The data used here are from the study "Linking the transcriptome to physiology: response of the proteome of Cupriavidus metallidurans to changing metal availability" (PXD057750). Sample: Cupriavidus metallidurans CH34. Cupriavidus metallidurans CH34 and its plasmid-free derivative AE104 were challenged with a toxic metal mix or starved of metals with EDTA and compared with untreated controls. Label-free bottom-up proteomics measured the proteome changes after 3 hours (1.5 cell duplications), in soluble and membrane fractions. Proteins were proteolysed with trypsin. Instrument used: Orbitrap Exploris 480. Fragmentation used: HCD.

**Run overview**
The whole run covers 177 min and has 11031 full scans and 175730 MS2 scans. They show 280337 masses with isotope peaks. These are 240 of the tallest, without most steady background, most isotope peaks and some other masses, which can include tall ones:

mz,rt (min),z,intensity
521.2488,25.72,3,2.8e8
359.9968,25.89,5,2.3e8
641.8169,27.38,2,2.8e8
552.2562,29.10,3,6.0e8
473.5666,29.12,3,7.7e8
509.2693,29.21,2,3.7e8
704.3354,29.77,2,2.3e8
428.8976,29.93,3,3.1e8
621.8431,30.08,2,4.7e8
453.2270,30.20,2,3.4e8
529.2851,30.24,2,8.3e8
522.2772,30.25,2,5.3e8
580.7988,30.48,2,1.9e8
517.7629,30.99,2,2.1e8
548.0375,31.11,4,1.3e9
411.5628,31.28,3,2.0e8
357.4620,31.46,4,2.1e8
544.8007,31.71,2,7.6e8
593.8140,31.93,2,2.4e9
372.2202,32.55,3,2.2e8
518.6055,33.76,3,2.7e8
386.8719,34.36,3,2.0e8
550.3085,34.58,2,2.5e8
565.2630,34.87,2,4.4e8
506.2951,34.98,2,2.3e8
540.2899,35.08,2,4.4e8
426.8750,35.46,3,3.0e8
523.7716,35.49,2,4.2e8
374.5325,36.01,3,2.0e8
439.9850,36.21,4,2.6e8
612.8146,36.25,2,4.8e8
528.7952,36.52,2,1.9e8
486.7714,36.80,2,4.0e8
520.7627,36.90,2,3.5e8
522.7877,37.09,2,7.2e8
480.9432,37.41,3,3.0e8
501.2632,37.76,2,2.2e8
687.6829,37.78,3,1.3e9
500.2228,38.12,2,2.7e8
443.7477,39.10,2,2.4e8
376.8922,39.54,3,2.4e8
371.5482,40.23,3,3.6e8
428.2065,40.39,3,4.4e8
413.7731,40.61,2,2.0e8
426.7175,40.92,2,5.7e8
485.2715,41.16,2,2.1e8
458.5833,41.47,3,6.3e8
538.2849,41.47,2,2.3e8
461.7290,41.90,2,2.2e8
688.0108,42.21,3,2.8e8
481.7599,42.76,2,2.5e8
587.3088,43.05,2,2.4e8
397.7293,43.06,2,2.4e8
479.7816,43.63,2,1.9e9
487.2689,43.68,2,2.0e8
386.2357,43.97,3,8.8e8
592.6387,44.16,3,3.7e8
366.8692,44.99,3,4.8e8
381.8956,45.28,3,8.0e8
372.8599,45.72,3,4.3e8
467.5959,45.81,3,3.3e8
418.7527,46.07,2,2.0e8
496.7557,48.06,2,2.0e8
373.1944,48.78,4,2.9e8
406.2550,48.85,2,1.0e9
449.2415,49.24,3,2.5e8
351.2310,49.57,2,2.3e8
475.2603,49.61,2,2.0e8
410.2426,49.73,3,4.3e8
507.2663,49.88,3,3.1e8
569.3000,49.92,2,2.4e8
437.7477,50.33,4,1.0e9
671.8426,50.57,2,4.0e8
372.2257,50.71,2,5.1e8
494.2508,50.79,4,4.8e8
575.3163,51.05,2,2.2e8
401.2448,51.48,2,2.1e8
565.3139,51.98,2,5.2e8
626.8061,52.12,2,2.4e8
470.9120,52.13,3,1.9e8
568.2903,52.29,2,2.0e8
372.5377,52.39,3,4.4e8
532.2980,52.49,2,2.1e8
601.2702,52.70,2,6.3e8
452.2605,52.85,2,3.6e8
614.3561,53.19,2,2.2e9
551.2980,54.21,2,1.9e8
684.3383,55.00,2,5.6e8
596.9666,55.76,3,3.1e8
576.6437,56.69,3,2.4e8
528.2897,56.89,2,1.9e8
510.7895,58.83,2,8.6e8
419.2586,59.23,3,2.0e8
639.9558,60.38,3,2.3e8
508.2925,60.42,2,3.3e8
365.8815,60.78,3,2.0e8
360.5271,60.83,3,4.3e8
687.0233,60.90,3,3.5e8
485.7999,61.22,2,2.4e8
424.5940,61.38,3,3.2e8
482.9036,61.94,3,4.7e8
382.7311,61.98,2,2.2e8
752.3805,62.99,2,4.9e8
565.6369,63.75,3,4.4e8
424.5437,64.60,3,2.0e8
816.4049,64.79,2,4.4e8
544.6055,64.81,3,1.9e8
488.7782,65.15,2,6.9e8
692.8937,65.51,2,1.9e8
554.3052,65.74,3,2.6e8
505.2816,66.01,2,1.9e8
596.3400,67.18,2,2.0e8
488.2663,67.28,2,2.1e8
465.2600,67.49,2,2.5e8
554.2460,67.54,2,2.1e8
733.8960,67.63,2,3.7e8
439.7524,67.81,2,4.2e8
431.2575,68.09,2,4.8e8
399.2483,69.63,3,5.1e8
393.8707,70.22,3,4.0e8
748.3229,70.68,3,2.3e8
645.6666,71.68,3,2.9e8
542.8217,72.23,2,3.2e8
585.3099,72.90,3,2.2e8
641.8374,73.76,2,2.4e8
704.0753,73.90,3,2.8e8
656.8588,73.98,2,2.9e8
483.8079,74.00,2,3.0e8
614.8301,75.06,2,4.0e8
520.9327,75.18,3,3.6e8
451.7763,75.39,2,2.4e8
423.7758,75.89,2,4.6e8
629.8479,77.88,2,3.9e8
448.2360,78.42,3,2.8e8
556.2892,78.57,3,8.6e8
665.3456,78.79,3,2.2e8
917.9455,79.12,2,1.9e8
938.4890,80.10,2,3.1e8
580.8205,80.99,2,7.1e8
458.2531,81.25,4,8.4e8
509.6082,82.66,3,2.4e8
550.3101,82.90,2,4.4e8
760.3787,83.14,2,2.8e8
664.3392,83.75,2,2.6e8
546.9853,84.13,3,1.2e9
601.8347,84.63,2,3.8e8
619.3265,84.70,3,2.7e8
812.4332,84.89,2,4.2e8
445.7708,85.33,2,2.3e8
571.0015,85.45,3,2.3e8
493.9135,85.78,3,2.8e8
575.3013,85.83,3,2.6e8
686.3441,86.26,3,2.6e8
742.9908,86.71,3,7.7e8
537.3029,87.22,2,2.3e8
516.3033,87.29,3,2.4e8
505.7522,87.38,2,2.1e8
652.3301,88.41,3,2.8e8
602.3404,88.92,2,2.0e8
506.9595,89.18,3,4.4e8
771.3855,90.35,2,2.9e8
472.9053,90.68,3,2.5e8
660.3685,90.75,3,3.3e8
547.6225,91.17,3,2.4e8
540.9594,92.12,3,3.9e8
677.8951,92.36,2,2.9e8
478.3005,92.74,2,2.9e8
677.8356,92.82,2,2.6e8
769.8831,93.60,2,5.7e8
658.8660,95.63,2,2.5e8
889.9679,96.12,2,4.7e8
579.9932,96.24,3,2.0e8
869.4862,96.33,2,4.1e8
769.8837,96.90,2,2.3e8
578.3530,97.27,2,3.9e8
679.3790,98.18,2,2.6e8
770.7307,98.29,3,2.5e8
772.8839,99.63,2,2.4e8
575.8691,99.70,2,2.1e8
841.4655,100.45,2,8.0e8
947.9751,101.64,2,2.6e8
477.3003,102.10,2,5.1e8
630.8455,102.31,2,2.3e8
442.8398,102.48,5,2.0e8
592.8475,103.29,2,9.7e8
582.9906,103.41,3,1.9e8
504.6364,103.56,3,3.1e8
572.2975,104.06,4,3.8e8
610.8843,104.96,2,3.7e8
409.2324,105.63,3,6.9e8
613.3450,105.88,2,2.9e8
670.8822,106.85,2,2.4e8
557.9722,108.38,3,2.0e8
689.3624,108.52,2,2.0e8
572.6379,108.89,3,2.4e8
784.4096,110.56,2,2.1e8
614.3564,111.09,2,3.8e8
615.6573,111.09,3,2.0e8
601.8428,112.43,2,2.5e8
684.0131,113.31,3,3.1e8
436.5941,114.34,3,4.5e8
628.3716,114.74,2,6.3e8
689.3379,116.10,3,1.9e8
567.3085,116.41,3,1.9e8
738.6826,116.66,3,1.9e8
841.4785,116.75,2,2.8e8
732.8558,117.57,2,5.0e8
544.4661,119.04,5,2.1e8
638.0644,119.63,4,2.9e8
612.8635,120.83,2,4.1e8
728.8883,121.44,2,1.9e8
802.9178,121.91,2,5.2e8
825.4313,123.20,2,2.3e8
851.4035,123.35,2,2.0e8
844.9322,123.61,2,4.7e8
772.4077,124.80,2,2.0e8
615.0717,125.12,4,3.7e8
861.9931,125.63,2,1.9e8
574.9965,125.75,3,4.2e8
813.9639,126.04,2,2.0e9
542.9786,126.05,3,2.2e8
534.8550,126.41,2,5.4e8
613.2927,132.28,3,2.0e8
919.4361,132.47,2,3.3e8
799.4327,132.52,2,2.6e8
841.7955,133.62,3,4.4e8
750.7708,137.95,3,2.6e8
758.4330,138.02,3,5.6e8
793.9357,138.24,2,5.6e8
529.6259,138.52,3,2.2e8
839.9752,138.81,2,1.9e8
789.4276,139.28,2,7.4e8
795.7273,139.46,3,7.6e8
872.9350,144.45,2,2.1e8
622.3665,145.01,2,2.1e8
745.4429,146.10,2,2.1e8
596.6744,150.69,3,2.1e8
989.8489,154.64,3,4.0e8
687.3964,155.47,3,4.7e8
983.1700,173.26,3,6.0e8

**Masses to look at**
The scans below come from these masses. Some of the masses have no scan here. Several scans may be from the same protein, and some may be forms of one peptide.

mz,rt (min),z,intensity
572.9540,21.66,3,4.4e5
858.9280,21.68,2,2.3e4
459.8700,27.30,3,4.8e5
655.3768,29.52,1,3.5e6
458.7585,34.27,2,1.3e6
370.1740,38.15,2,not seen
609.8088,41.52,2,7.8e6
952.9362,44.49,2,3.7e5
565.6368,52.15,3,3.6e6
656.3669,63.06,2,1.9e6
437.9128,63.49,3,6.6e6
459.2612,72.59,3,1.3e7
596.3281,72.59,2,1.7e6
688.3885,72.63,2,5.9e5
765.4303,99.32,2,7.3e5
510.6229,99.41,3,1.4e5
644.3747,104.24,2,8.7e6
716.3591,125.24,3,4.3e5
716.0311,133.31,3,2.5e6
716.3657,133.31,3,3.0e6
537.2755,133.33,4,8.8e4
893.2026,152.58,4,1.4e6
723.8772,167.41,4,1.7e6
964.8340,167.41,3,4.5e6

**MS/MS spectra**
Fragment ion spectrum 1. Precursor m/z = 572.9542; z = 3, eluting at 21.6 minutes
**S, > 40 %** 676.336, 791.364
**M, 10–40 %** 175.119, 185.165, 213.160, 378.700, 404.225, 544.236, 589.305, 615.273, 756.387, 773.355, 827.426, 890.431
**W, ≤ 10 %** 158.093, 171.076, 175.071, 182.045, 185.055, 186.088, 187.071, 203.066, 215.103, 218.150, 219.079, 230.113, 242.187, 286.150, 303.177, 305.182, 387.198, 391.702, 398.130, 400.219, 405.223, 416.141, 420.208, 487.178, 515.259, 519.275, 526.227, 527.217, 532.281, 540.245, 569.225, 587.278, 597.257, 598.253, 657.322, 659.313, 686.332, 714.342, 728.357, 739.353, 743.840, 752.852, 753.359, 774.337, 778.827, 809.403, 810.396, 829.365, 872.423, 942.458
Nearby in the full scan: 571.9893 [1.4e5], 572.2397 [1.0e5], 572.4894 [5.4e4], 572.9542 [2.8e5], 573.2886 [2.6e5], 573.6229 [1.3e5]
Peptide call: VLKEGNDAVDSGQTQR (confident)
Peak labels: y1-NH3 158.093, internal DS-CO 175.071, y1 175.119, internal DS-H2O 185.055, a2 185.165, internal GQ 186.088, internal EG 187.071, internal DS 203.066, b2 213.160, internal VD 215.103, internal QT 230.113, internal LK 242.187, y2-NH3 286.150, y2 303.177, b7 2+ 378.700, y3-NH3 387.198, y3 404.225, internal EGND 416.141, y4-NH3 515.259, y4 532.281, y5 589.305, y12-H2O 2+ 615.273, b13 2+ 657.322, y6-NH3 659.313, y6 676.336, y14-H2O 2+ 743.840, y14 2+ 752.852, y14 2+ M+1 753.359, b7 756.387, y7-H2O 773.355, y7-NH3 774.337, y7 791.364, b8-NH3 810.396, b8 827.426, y8-H2O 872.423, y8 890.431

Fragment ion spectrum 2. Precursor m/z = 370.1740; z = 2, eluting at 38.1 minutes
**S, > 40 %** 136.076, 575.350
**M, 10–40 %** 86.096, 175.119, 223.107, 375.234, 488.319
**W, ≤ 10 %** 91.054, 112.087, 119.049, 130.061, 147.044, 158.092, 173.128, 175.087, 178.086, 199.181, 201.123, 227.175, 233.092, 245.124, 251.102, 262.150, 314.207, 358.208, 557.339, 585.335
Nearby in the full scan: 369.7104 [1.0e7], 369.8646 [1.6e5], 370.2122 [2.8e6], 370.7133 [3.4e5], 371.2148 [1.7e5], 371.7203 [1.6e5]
Peptide call: unassigned

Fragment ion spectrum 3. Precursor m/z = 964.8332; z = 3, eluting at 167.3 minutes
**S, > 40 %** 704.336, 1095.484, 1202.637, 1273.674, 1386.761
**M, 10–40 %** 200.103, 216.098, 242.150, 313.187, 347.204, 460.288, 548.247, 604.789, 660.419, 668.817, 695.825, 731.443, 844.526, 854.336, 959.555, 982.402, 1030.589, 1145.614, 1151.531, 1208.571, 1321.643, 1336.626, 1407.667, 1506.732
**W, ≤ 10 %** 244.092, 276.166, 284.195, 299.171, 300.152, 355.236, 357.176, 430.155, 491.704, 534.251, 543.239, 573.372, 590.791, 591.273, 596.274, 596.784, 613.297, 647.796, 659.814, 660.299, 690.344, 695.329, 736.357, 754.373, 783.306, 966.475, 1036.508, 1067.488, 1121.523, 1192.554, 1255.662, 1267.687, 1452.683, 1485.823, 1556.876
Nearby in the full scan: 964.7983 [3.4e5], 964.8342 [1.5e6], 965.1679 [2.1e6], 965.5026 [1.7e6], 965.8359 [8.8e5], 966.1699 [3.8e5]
Peptide call: TNWDEHAQILQAVIAGDADLASLLATR (confident)
Peak labels: internal AQ 200.103, b2 216.098, internal QI 242.150, internal AGD 244.092, y2 276.166, internal AVI 284.195, internal QAV 299.171, internal AQI 313.187, y3 347.204, internal QIL 355.236, internal IAGD 357.176, y4 460.288, b8 2+ 491.704, b9 2+ 548.247, y5 573.372, b10-NH3 2+ 596.274, b10 2+ 604.789, b11-H2O 2+ 659.814, b11-NH3 2+ 660.299, b11 2+ 668.817, b12-H2O 2+ 695.329, b12-NH3 2+ 695.825, b12 2+ 704.336, y7 731.443, b6 783.306, y8 844.526, b7 854.336, y9 959.555, b8 982.402, y10 1030.589, a9 1067.488, b9 1095.484, y11 1145.614, y12 1202.637, b10 1208.571, y13-H2O 1255.662, y13 1273.674, b11 1336.626, y14 1386.761, b12 1407.667, y15 1485.823, b13 1506.732, y16 1556.876

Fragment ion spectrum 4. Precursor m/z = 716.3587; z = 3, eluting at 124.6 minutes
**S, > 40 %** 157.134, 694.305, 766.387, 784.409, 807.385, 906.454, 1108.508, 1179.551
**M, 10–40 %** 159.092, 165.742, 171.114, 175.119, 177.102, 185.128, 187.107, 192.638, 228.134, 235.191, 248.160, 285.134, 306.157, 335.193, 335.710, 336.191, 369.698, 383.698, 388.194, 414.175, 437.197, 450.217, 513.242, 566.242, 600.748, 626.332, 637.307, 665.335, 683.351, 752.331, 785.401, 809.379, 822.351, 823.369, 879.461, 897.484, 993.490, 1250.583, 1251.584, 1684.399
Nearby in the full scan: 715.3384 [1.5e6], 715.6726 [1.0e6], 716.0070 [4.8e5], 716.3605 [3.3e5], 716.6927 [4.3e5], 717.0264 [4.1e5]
Peptide call: FHEVLGTIAAN[Deamidated]SVLQEMMR (confident)
Peak labels: internal IA-CO 157.134, internal LG 171.114, y1 175.119, internal IA 185.128, internal SV 187.107, b2 285.134, y2 306.157, b7-H2O 2+ 383.698, b3 414.175, y3 437.197, b4 513.242, y4 566.242, b5 626.332, b6-H2O 665.335, b6 683.351, y5 694.305, b7-H2O 766.387, b7 784.409, y6 807.385, b8-H2O 879.461, b8 897.484, y7 906.454, y8 993.490, y9 1108.508, y10 1179.551, y11 1250.583, y11 M+1 1251.584

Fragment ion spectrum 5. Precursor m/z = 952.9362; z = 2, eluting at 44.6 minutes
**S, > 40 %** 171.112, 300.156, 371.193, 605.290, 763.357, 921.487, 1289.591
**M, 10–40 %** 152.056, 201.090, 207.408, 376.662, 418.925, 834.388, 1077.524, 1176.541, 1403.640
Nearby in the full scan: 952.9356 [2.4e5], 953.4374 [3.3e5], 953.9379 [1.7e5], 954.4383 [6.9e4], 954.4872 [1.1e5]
Peptide call: AVEAMNPDATAASASADANK (probable)
Peak labels: b2 171.112, b3 300.156, b4 371.193, y6 605.290, y8 763.357, y9 834.388, y12 1077.524, y14 1289.591, y15 1403.640

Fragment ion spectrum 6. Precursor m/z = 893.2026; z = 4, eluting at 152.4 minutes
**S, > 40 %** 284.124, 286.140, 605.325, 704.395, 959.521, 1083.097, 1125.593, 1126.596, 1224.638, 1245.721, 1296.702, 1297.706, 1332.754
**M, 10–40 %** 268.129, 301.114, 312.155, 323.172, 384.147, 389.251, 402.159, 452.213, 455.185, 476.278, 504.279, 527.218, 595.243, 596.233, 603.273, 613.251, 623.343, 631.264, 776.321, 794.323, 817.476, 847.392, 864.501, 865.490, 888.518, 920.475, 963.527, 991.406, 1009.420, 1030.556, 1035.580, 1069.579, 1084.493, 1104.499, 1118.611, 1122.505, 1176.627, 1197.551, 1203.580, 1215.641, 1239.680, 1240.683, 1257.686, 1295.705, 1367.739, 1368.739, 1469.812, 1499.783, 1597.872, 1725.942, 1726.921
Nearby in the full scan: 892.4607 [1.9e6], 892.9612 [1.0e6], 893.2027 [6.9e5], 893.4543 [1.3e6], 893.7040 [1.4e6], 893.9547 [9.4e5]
Peptide call: NDATASAYSQIPDAPAASLGAQHSPLFALVTDTLR (confident)
Peak labels: internal PDA 284.124, b3 301.114, b4-H2O 384.147, y3 389.251, b4 402.159, internal PDAPA 452.213, b5-H2O 455.185, y4 504.279, a7 603.273, y5 605.325, b7-H2O 613.251, b7 631.264, y6 704.395, b8-H2O 776.321, b8 794.323, y7 817.476, y8 888.518, y18 2+ 963.527, b10-H2O 991.406, b10 1009.420, y9 1035.580, y21 2+ 1083.097, b11-H2O 1104.499, y22 2+ 1118.611, b11 1122.505, y24-H2O 2+ 1215.641, y24 2+ 1224.638, y11 1245.721, y12 1332.754, y13 1469.812, y14 1597.872, y16 1725.942
Likely also present: EGVMAGIGGFGALFELSK, 2+, precursor 891.96. Ions: b3 286.140, y5 623.343, y11 1125.593, y13 1295.705

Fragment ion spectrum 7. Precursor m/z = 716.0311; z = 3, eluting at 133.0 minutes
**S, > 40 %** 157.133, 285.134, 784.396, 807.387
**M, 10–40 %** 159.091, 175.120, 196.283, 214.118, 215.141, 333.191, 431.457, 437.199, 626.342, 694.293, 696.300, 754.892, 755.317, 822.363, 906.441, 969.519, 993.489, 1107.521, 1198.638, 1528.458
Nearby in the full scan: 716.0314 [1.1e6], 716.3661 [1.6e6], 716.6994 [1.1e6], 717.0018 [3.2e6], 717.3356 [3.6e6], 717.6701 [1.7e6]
Relative to scan 4, this peptide measures about 0.98 Da lighter. The peaks in common include scan 4's b5, b7, y1, y3, y5, y6, y7 and y8. Moved by the same mass: scan 4's y9 to 1107.521.
Peptide call: FHEVLGTIAANSVLQEMMR (confident)
Peak labels: y1 175.120, internal TI 215.141, b2 285.134, y3 437.199, b5 626.342, y5 694.293, b7 784.396, y6 807.387, y7 906.441, y8 993.489, y9 1107.521

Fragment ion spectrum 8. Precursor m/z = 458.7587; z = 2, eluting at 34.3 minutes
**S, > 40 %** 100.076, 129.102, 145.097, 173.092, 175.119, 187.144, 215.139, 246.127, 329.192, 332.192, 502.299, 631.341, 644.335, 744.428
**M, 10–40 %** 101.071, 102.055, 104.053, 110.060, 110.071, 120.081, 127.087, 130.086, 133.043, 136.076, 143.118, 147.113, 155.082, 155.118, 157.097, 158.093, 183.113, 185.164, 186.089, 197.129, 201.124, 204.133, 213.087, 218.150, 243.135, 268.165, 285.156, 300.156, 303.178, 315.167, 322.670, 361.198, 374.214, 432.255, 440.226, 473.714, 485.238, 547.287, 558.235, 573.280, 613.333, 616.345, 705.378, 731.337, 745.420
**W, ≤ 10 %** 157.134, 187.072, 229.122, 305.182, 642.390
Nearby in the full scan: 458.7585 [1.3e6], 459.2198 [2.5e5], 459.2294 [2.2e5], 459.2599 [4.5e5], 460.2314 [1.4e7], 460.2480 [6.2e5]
Peptide call: ATLEGLNAK (confident)
Peak labels: immonium E 102.055, y1-H2O 129.102, y1-NH3 130.086, a2 145.097, y1 147.113, b2-H2O 155.082, b2 173.092, y2-NH3 201.124, y2 218.150, b3-H2O 268.165, internal GLN 285.156, internal LEG 300.156, y3-NH3 315.167, y3 332.192, y5 502.299, y6-H2O 613.333, y6 631.341, y7 744.428

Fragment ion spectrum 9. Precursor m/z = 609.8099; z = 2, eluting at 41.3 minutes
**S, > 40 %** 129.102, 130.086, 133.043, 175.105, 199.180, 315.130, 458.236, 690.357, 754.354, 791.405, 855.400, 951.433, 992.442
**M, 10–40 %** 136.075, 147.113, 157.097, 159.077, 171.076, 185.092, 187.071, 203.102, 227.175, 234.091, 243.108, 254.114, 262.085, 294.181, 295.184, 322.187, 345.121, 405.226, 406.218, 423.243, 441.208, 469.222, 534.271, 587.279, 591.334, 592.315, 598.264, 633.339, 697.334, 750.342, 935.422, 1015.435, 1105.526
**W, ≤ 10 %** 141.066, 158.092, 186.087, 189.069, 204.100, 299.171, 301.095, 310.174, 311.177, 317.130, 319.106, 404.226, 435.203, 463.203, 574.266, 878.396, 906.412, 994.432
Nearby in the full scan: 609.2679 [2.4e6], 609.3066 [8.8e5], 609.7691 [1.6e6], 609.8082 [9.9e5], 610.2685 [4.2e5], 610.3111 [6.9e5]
Peptide call: ILGGQYEPGER (confident)
Peak labels: immonium Y 136.075, y1-NH3 158.092, a2 199.180, b2 227.175, internal GGQ 243.108, y4-NH3 441.208, y4 458.236, y5 587.279, y6 750.342, y7 878.396, y8 935.422, y9 992.442, y10 1105.526
Likely also present: TTC[Carbamidomethyl]TGVEM[Oxidation]FR, 2+, precursor 609.27. Ions: b2 203.102, y2 322.187, y3 469.222, y4 598.264, y5 697.334, y6 754.354, y7 855.400, y8 1015.435

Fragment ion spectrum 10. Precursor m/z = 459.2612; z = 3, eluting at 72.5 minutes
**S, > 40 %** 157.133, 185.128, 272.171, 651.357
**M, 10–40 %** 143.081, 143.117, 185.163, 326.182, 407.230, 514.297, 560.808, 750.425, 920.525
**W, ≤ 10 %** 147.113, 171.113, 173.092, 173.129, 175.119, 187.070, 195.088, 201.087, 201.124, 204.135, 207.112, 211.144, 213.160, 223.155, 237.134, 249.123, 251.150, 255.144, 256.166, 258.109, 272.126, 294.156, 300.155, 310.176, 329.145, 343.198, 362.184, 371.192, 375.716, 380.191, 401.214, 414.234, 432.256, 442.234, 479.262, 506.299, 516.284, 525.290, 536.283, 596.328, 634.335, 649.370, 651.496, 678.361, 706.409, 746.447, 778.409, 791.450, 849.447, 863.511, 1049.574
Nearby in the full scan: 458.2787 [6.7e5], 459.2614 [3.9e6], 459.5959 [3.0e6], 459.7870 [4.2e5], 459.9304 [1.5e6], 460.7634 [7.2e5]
Peptide call: ALAAEGLVHIEPR (confident)
Peak labels: internal AA 143.081, internal GL-CO 143.117, a2 157.133, internal GL 171.113, internal AE-CO 173.092, y1 175.119, b2 185.128, internal LV-CO 185.163, internal EG 187.070, internal AE 201.087, internal LV 213.160, internal HI-CO 223.155, internal VH 237.134, internal HI 251.150, y2-NH3 255.144, b3 256.166, internal AEG 258.109, y2 272.171, internal EGL 300.155, y5 2+ 326.182, internal AAEG 329.145, internal HIE-H2O 362.184, internal AEGL 371.192, y6 2+ 375.716, internal HIE 380.191, y3 401.214, y7 2+ 432.256, internal VHIE 479.262, y4 514.297, y9-H2O 2+ 516.284, y9 2+ 525.290, y10 2+ 560.808, y11 2+ 596.328, y5-NH3 634.335, y5 651.357, y6 750.425, y7 863.511, y8 920.525, y9 1049.574

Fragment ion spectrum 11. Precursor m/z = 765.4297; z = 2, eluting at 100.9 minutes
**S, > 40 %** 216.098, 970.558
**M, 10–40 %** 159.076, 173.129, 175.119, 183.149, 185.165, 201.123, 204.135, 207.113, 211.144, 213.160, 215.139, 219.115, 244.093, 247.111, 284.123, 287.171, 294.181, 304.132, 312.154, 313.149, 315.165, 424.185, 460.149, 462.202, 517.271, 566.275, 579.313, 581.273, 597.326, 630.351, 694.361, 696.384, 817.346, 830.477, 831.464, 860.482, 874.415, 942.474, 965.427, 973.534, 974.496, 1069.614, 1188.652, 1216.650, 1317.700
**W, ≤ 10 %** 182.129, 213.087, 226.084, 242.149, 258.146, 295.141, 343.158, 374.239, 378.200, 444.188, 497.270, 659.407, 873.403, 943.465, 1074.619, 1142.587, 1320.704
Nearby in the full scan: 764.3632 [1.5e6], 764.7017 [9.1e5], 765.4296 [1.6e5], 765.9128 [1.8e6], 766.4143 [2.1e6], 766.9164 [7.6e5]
Peptide call: LVENTLSLELGVSR (probable)
Peak labels: y1 175.119, a2 185.165, b2 213.160, y8 860.482, y10 1074.619, y11 1188.652, y12 1317.700
Likely also present: SAGVM[Oxidation]VPDVATLVQK, 2+, precursor 765.91. Ions: b2 159.076, b3 216.098, b4 315.165, y3 374.239, b5 462.202, y6 659.407, y9 970.558

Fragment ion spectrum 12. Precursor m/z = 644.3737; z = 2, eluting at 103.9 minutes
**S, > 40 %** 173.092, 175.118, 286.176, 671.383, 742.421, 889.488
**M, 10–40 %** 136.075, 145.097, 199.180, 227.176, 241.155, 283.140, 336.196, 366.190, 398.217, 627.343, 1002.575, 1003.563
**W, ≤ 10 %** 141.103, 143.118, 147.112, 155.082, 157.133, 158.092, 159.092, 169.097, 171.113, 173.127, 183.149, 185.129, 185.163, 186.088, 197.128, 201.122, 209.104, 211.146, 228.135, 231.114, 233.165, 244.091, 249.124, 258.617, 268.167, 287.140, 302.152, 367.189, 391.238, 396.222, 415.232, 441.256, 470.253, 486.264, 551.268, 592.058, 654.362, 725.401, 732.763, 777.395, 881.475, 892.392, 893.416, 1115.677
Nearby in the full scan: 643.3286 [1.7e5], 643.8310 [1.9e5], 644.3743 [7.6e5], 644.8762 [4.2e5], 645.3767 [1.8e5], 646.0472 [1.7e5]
Peptide call: TALLFAPANLTR (confident)
Peak labels: internal AP-CO 141.103, a2 145.097, b2-H2O 155.082, internal AL-CO 157.133, y1-NH3 158.092, internal AP 169.097, b2 173.092, y1 175.118, internal AL 185.129, internal AN 186.088, internal LL-CO 199.180, internal LL 227.176, internal NL 228.135, b3-H2O 268.167, internal PAN 283.140, b3 286.176, y6 2+ 336.196, internal PANL 396.222, y4-NH3 486.264, y6-NH3 654.362, y6 671.383, y7-NH3 725.401, y7 742.421, y8 889.488, y9 1002.575

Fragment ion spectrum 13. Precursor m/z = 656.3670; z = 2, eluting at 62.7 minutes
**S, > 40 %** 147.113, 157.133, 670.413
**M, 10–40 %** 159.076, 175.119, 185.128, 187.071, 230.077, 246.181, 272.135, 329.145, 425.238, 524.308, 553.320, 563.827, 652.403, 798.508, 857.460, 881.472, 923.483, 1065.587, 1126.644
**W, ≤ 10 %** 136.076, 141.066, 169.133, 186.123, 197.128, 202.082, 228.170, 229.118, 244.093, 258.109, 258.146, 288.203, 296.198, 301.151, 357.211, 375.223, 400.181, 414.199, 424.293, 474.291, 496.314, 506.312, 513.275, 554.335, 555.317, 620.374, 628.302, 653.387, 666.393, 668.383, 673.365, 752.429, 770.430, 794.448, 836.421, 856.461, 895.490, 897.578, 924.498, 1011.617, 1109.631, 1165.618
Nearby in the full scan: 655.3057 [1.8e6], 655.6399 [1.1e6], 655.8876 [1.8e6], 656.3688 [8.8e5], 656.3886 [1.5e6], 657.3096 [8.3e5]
Peptide call: RDPALIQELEK (confident)
Peak labels: y1 147.113, y2-H2O 258.146, b2 272.135, b6 666.393, b7 794.448, b10 1165.618

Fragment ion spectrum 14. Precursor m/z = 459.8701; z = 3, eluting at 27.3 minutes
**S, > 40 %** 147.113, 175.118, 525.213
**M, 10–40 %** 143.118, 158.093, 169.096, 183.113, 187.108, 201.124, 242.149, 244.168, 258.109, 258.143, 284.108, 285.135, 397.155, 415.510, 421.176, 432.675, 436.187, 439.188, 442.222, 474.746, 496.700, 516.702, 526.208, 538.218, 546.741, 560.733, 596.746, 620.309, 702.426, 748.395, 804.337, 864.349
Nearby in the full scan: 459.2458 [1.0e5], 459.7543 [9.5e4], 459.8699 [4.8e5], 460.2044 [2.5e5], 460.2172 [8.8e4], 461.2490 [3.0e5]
Peptide call: none found

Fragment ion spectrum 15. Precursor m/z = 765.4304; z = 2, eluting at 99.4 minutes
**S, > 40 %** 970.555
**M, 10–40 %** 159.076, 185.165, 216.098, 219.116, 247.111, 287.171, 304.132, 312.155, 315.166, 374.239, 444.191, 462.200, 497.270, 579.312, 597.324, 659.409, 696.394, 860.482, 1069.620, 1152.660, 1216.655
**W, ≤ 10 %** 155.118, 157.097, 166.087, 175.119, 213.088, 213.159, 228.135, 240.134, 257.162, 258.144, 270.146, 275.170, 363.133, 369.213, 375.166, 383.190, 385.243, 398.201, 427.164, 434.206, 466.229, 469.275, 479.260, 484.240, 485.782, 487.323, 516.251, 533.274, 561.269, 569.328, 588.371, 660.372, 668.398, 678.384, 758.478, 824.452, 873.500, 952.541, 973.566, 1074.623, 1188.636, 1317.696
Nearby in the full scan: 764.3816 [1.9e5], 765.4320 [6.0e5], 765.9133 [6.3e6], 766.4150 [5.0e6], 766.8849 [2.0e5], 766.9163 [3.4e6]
The same precursor as scan 11, but 2 min earlier. The peaks in common include that scan's b2, y1, y8, y10 and y12.
Peptide call: LVENTLSLELGVSR (probable)
Peak labels: y1 175.119, a2 185.165, b2 213.159, y6 660.372, y8 860.482, y9 973.566, y10 1074.623, y12 1317.696
Likely also present: SAGVM[Oxidation]VPDVATLVQK, 2+, precursor 765.91. Ions: b2 159.076, b3 216.098, y2 275.170, b4 315.166, y3 374.239, b5 462.200, y4 487.323, b6 561.269, y5 588.371, y6 659.409, y7 758.478, y8 873.500, y9 970.555, y10 1069.620, y11 1216.655

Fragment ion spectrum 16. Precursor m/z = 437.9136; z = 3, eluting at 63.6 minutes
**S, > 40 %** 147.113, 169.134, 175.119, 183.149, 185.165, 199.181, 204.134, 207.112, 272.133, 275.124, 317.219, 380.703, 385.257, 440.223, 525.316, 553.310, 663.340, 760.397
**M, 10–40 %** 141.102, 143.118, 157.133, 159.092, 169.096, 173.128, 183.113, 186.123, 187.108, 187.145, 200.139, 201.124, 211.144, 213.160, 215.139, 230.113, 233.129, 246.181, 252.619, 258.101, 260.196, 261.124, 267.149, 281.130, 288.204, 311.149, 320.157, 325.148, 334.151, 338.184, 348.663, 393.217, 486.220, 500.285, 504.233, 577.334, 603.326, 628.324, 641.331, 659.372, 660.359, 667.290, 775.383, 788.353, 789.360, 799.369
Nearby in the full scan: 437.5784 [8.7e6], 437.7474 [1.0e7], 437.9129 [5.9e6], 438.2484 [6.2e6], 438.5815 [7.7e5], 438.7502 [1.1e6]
Peptide call: RDPALIQELEK (probable)
Peak labels: y1 147.113, b2 272.133, b4 440.223, a5 525.316, b5 553.310, y5-H2O 628.324

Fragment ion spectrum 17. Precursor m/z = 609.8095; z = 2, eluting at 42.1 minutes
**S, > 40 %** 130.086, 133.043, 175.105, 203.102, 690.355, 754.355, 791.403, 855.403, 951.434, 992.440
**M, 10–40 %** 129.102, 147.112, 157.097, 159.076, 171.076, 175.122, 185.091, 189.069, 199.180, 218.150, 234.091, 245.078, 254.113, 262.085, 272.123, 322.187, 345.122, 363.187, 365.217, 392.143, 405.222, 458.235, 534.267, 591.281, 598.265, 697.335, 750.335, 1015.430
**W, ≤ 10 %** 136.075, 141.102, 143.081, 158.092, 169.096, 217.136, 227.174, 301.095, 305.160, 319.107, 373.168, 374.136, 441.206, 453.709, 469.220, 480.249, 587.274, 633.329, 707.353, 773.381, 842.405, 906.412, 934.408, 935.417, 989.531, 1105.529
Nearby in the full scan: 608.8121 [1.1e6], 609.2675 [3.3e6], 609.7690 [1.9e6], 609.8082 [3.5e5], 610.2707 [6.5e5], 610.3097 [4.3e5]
Same precursor as scan 9. Shared peaks include scan 9's b2, y4, y5, y6, y8, y9 and y10.
Peptide call: ILGGQYEPGER (probable)
Peak labels: immonium Y 136.075, y1-NH3 158.092, y1 175.122, a2 199.180, b2 227.174, y4-NH3 441.206, y4 458.235, y5 587.274, y6 750.335, y8 935.417, y9 992.440, y10 1105.529
Likely also present: TTC[Carbamidomethyl]TGVEM[Oxidation]FR, 2+, precursor 609.27. Ions: b2 203.102, y2 322.187, y3 469.220, y4 598.265, y5 697.335, y6 754.355, y7 855.403, y8 1015.430

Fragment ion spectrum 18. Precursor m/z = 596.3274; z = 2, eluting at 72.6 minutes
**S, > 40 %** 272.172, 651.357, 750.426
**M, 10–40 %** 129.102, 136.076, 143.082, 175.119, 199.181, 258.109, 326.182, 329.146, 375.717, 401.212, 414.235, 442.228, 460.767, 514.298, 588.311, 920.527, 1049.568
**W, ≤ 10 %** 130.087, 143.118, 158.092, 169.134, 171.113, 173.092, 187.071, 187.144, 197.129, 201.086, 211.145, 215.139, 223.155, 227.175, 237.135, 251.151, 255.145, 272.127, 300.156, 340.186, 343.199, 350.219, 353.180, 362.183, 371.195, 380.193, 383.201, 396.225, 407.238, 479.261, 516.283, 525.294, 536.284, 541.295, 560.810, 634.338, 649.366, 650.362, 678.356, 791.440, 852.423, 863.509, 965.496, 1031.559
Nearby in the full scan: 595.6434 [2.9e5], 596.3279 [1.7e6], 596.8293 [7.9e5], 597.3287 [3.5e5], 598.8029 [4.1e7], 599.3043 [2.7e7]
Relative to scan 10, this peptide measures about 184.12 Da lighter. The two peak together, so the shorter may have broken off the longer in the ion source. Shared peaks include scan 10's y5 2+, y6, y6 2+, y7, y8, y9, y9 2+ and y10 2+.
Peptide call: AAEGLVHIEPR (confident)
Peak labels: b2 143.082, internal GL-CO 143.118, y1-NH3 158.092, internal GL 171.113, internal AE-CO 173.092, y1 175.119, internal EG 187.071, internal AE 201.086, internal HI-CO 223.155, internal VH 237.135, internal HI 251.151, y2-NH3 255.145, internal AEG 258.109, b3 272.127, y2 272.172, internal EGL 300.156, y5 2+ 326.182, b4 329.146, internal IEP 340.186, internal LVH 350.219, internal HIE-H2O 362.183, internal AEGL 371.195, y6 2+ 375.717, internal HIE 380.193, y3-H2O 383.201, b8 2+ 396.225, y3 401.212, internal GLVH 407.238, a5 414.235, b5 442.228, y8 2+ 460.767, internal VHIE 479.261, y4 514.298, y9-H2O 2+ 516.283, y9 2+ 525.294, b6 541.295, y10 2+ 560.810, a7 650.362, y5 651.357, b7 678.356, y6 750.426, b8 791.440, y7 863.509, y8 920.527, y9-H2O 1031.559, y9 1049.568

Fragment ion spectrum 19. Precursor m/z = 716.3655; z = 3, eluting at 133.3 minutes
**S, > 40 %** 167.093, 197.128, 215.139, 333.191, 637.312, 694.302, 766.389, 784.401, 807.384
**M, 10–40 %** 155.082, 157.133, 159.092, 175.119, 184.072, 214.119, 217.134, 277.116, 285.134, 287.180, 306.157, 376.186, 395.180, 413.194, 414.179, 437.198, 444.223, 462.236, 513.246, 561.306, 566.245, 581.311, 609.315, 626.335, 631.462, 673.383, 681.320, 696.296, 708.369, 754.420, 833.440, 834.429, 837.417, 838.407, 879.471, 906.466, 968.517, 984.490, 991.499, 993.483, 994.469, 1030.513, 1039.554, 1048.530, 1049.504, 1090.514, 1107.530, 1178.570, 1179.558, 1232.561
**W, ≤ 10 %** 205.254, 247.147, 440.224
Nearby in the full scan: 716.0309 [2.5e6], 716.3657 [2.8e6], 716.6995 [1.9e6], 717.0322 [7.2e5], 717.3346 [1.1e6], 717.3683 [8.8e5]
Peptide call: FHEVLGTIAANSVLQEMMR with an M+1 precursor (confident)
Peak labels: y1 175.119, internal TI-H2O 197.128, internal TI 215.139, b2 285.134, y2 306.157, b3 414.179, y3 437.198, b4 513.246, y4 566.245, b5 626.335, y5 694.302, b7-H2O 766.389, b7 784.401, y6 807.384, b8-H2O 879.471, y7 906.466, b9 968.517, y18-NH3 2+ 991.499, y8 993.483, b10 1039.554, y9-NH3 1090.514, y9 1107.530, y10 1178.570, y11-NH3 1232.561

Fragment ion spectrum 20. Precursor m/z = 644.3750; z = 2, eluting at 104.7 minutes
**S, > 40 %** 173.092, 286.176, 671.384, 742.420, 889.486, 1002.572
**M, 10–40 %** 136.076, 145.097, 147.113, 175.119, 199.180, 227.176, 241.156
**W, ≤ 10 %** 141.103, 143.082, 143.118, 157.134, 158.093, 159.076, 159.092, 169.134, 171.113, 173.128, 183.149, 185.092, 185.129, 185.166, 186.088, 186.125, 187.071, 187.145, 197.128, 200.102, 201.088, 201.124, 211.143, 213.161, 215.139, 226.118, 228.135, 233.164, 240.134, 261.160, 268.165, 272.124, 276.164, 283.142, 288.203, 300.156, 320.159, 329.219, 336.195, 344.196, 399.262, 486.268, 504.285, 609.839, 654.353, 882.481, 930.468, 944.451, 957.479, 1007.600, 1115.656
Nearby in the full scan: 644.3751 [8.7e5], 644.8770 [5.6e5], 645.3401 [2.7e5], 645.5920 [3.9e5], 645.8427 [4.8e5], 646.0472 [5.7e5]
The same precursor as scan 12. The peaks in common include that scan's b2, b3, y1, y6, y6 2+, y7, y8 and y9.
Peptide call: TALLFAPANLTR (confident)
Peak labels: a2 145.097, internal AL-CO 157.134, y1-NH3 158.093, b2 173.092, y1 175.119, internal AL 185.129, internal AN 186.088, internal LT-CO 187.145, internal LT-H2O 197.128, internal LL-CO 199.180, internal LT 215.139, internal LL 227.176, internal NL 228.135, internal LF-CO 233.164, internal APA 240.134, internal LF 261.160, b3-H2O 268.165, y2 276.164, internal PAN 283.142, b3 286.176, y6 2+ 336.195, b4 399.262, y4-NH3 486.268, y6-NH3 654.353, y6 671.384, y7 742.420, y8 889.486, y9 1002.572, y10 1115.656

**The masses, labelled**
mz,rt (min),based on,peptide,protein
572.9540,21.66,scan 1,VLKEGNDAVDSGQTQR,"Transcriptional regulator, GntR family (Q1LH75)"
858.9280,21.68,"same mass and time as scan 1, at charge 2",VLKEGNDAVDSGQTQR,"Transcriptional regulator, GntR family (Q1LH75)"
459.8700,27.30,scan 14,unlabelled,-
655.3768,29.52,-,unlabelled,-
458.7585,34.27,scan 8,ATLEGLNAK,"Transcriptional regulator, GntR family (Q1LH75)"
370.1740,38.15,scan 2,unlabelled,-
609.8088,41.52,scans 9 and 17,ILGGQYEPGER,"Transcriptional regulator, GntR family (Q1LH75)"
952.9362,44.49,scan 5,AVEAMNPDATAASASADANK,"Transcriptional regulator, GntR family (Q1LH75)"
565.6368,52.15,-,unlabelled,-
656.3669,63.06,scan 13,RDPALIQELEK,"Transcriptional regulator, GntR family (Q1LH75)"
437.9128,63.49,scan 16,RDPALIQELEK,"Transcriptional regulator, GntR family (Q1LH75)"
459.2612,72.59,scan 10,ALAAEGLVHIEPR,"Transcriptional regulator, GntR family (Q1LH75)"
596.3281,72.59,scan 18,AAEGLVHIEPR,"Transcriptional regulator, GntR family (Q1LH75)"
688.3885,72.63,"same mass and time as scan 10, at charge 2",ALAAEGLVHIEPR,"Transcriptional regulator, GntR family (Q1LH75)"
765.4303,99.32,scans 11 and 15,LVENTLSLELGVSR,"Transcriptional regulator, GntR family (Q1LH75)"
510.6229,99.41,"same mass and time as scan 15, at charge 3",LVENTLSLELGVSR,"Transcriptional regulator, GntR family (Q1LH75)"
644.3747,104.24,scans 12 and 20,TALLFAPANLTR,"Transcriptional regulator, GntR family (Q1LH75)"
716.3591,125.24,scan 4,FHEVLGTIAAN[Deamidated]SVLQEMMR,"Transcriptional regulator, GntR family (Q1LH75)"
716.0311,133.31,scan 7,FHEVLGTIAANSVLQEMMR,"Transcriptional regulator, GntR family (Q1LH75)"
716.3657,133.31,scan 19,FHEVLGTIAANSVLQEMMR with an M+1 precursor,"Transcriptional regulator, GntR family (Q1LH75)"
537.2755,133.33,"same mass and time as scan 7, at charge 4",FHEVLGTIAANSVLQEMMR,"Transcriptional regulator, GntR family (Q1LH75)"
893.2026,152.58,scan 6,NDATASAYSQIPDAPAASLGAQHSPLFALVTDTLR,"Transcriptional regulator, GntR family (Q1LH75)"
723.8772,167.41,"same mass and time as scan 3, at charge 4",TNWDEHAQILQAVIAGDADLASLLATR,"Transcriptional regulator, GntR family (Q1LH75)"
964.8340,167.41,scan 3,TNWDEHAQILQAVIAGDADLASLLATR,"Transcriptional regulator, GntR family (Q1LH75)"

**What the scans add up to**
- Scans 1, 3, 4, 5, 6, 7, 8, 9, 10, 11, 12, 13, 15, 16, 17, 18, 19 and 20: 12 peptides of Transcriptional regulator, GntR family (Rmet_3629, Q1LH75). These scans cover residues 2-36, 39-63, 72-84, 105-113, 119-145, 153-171, 177-188, 191-217 and 225-244 of its 246 residues.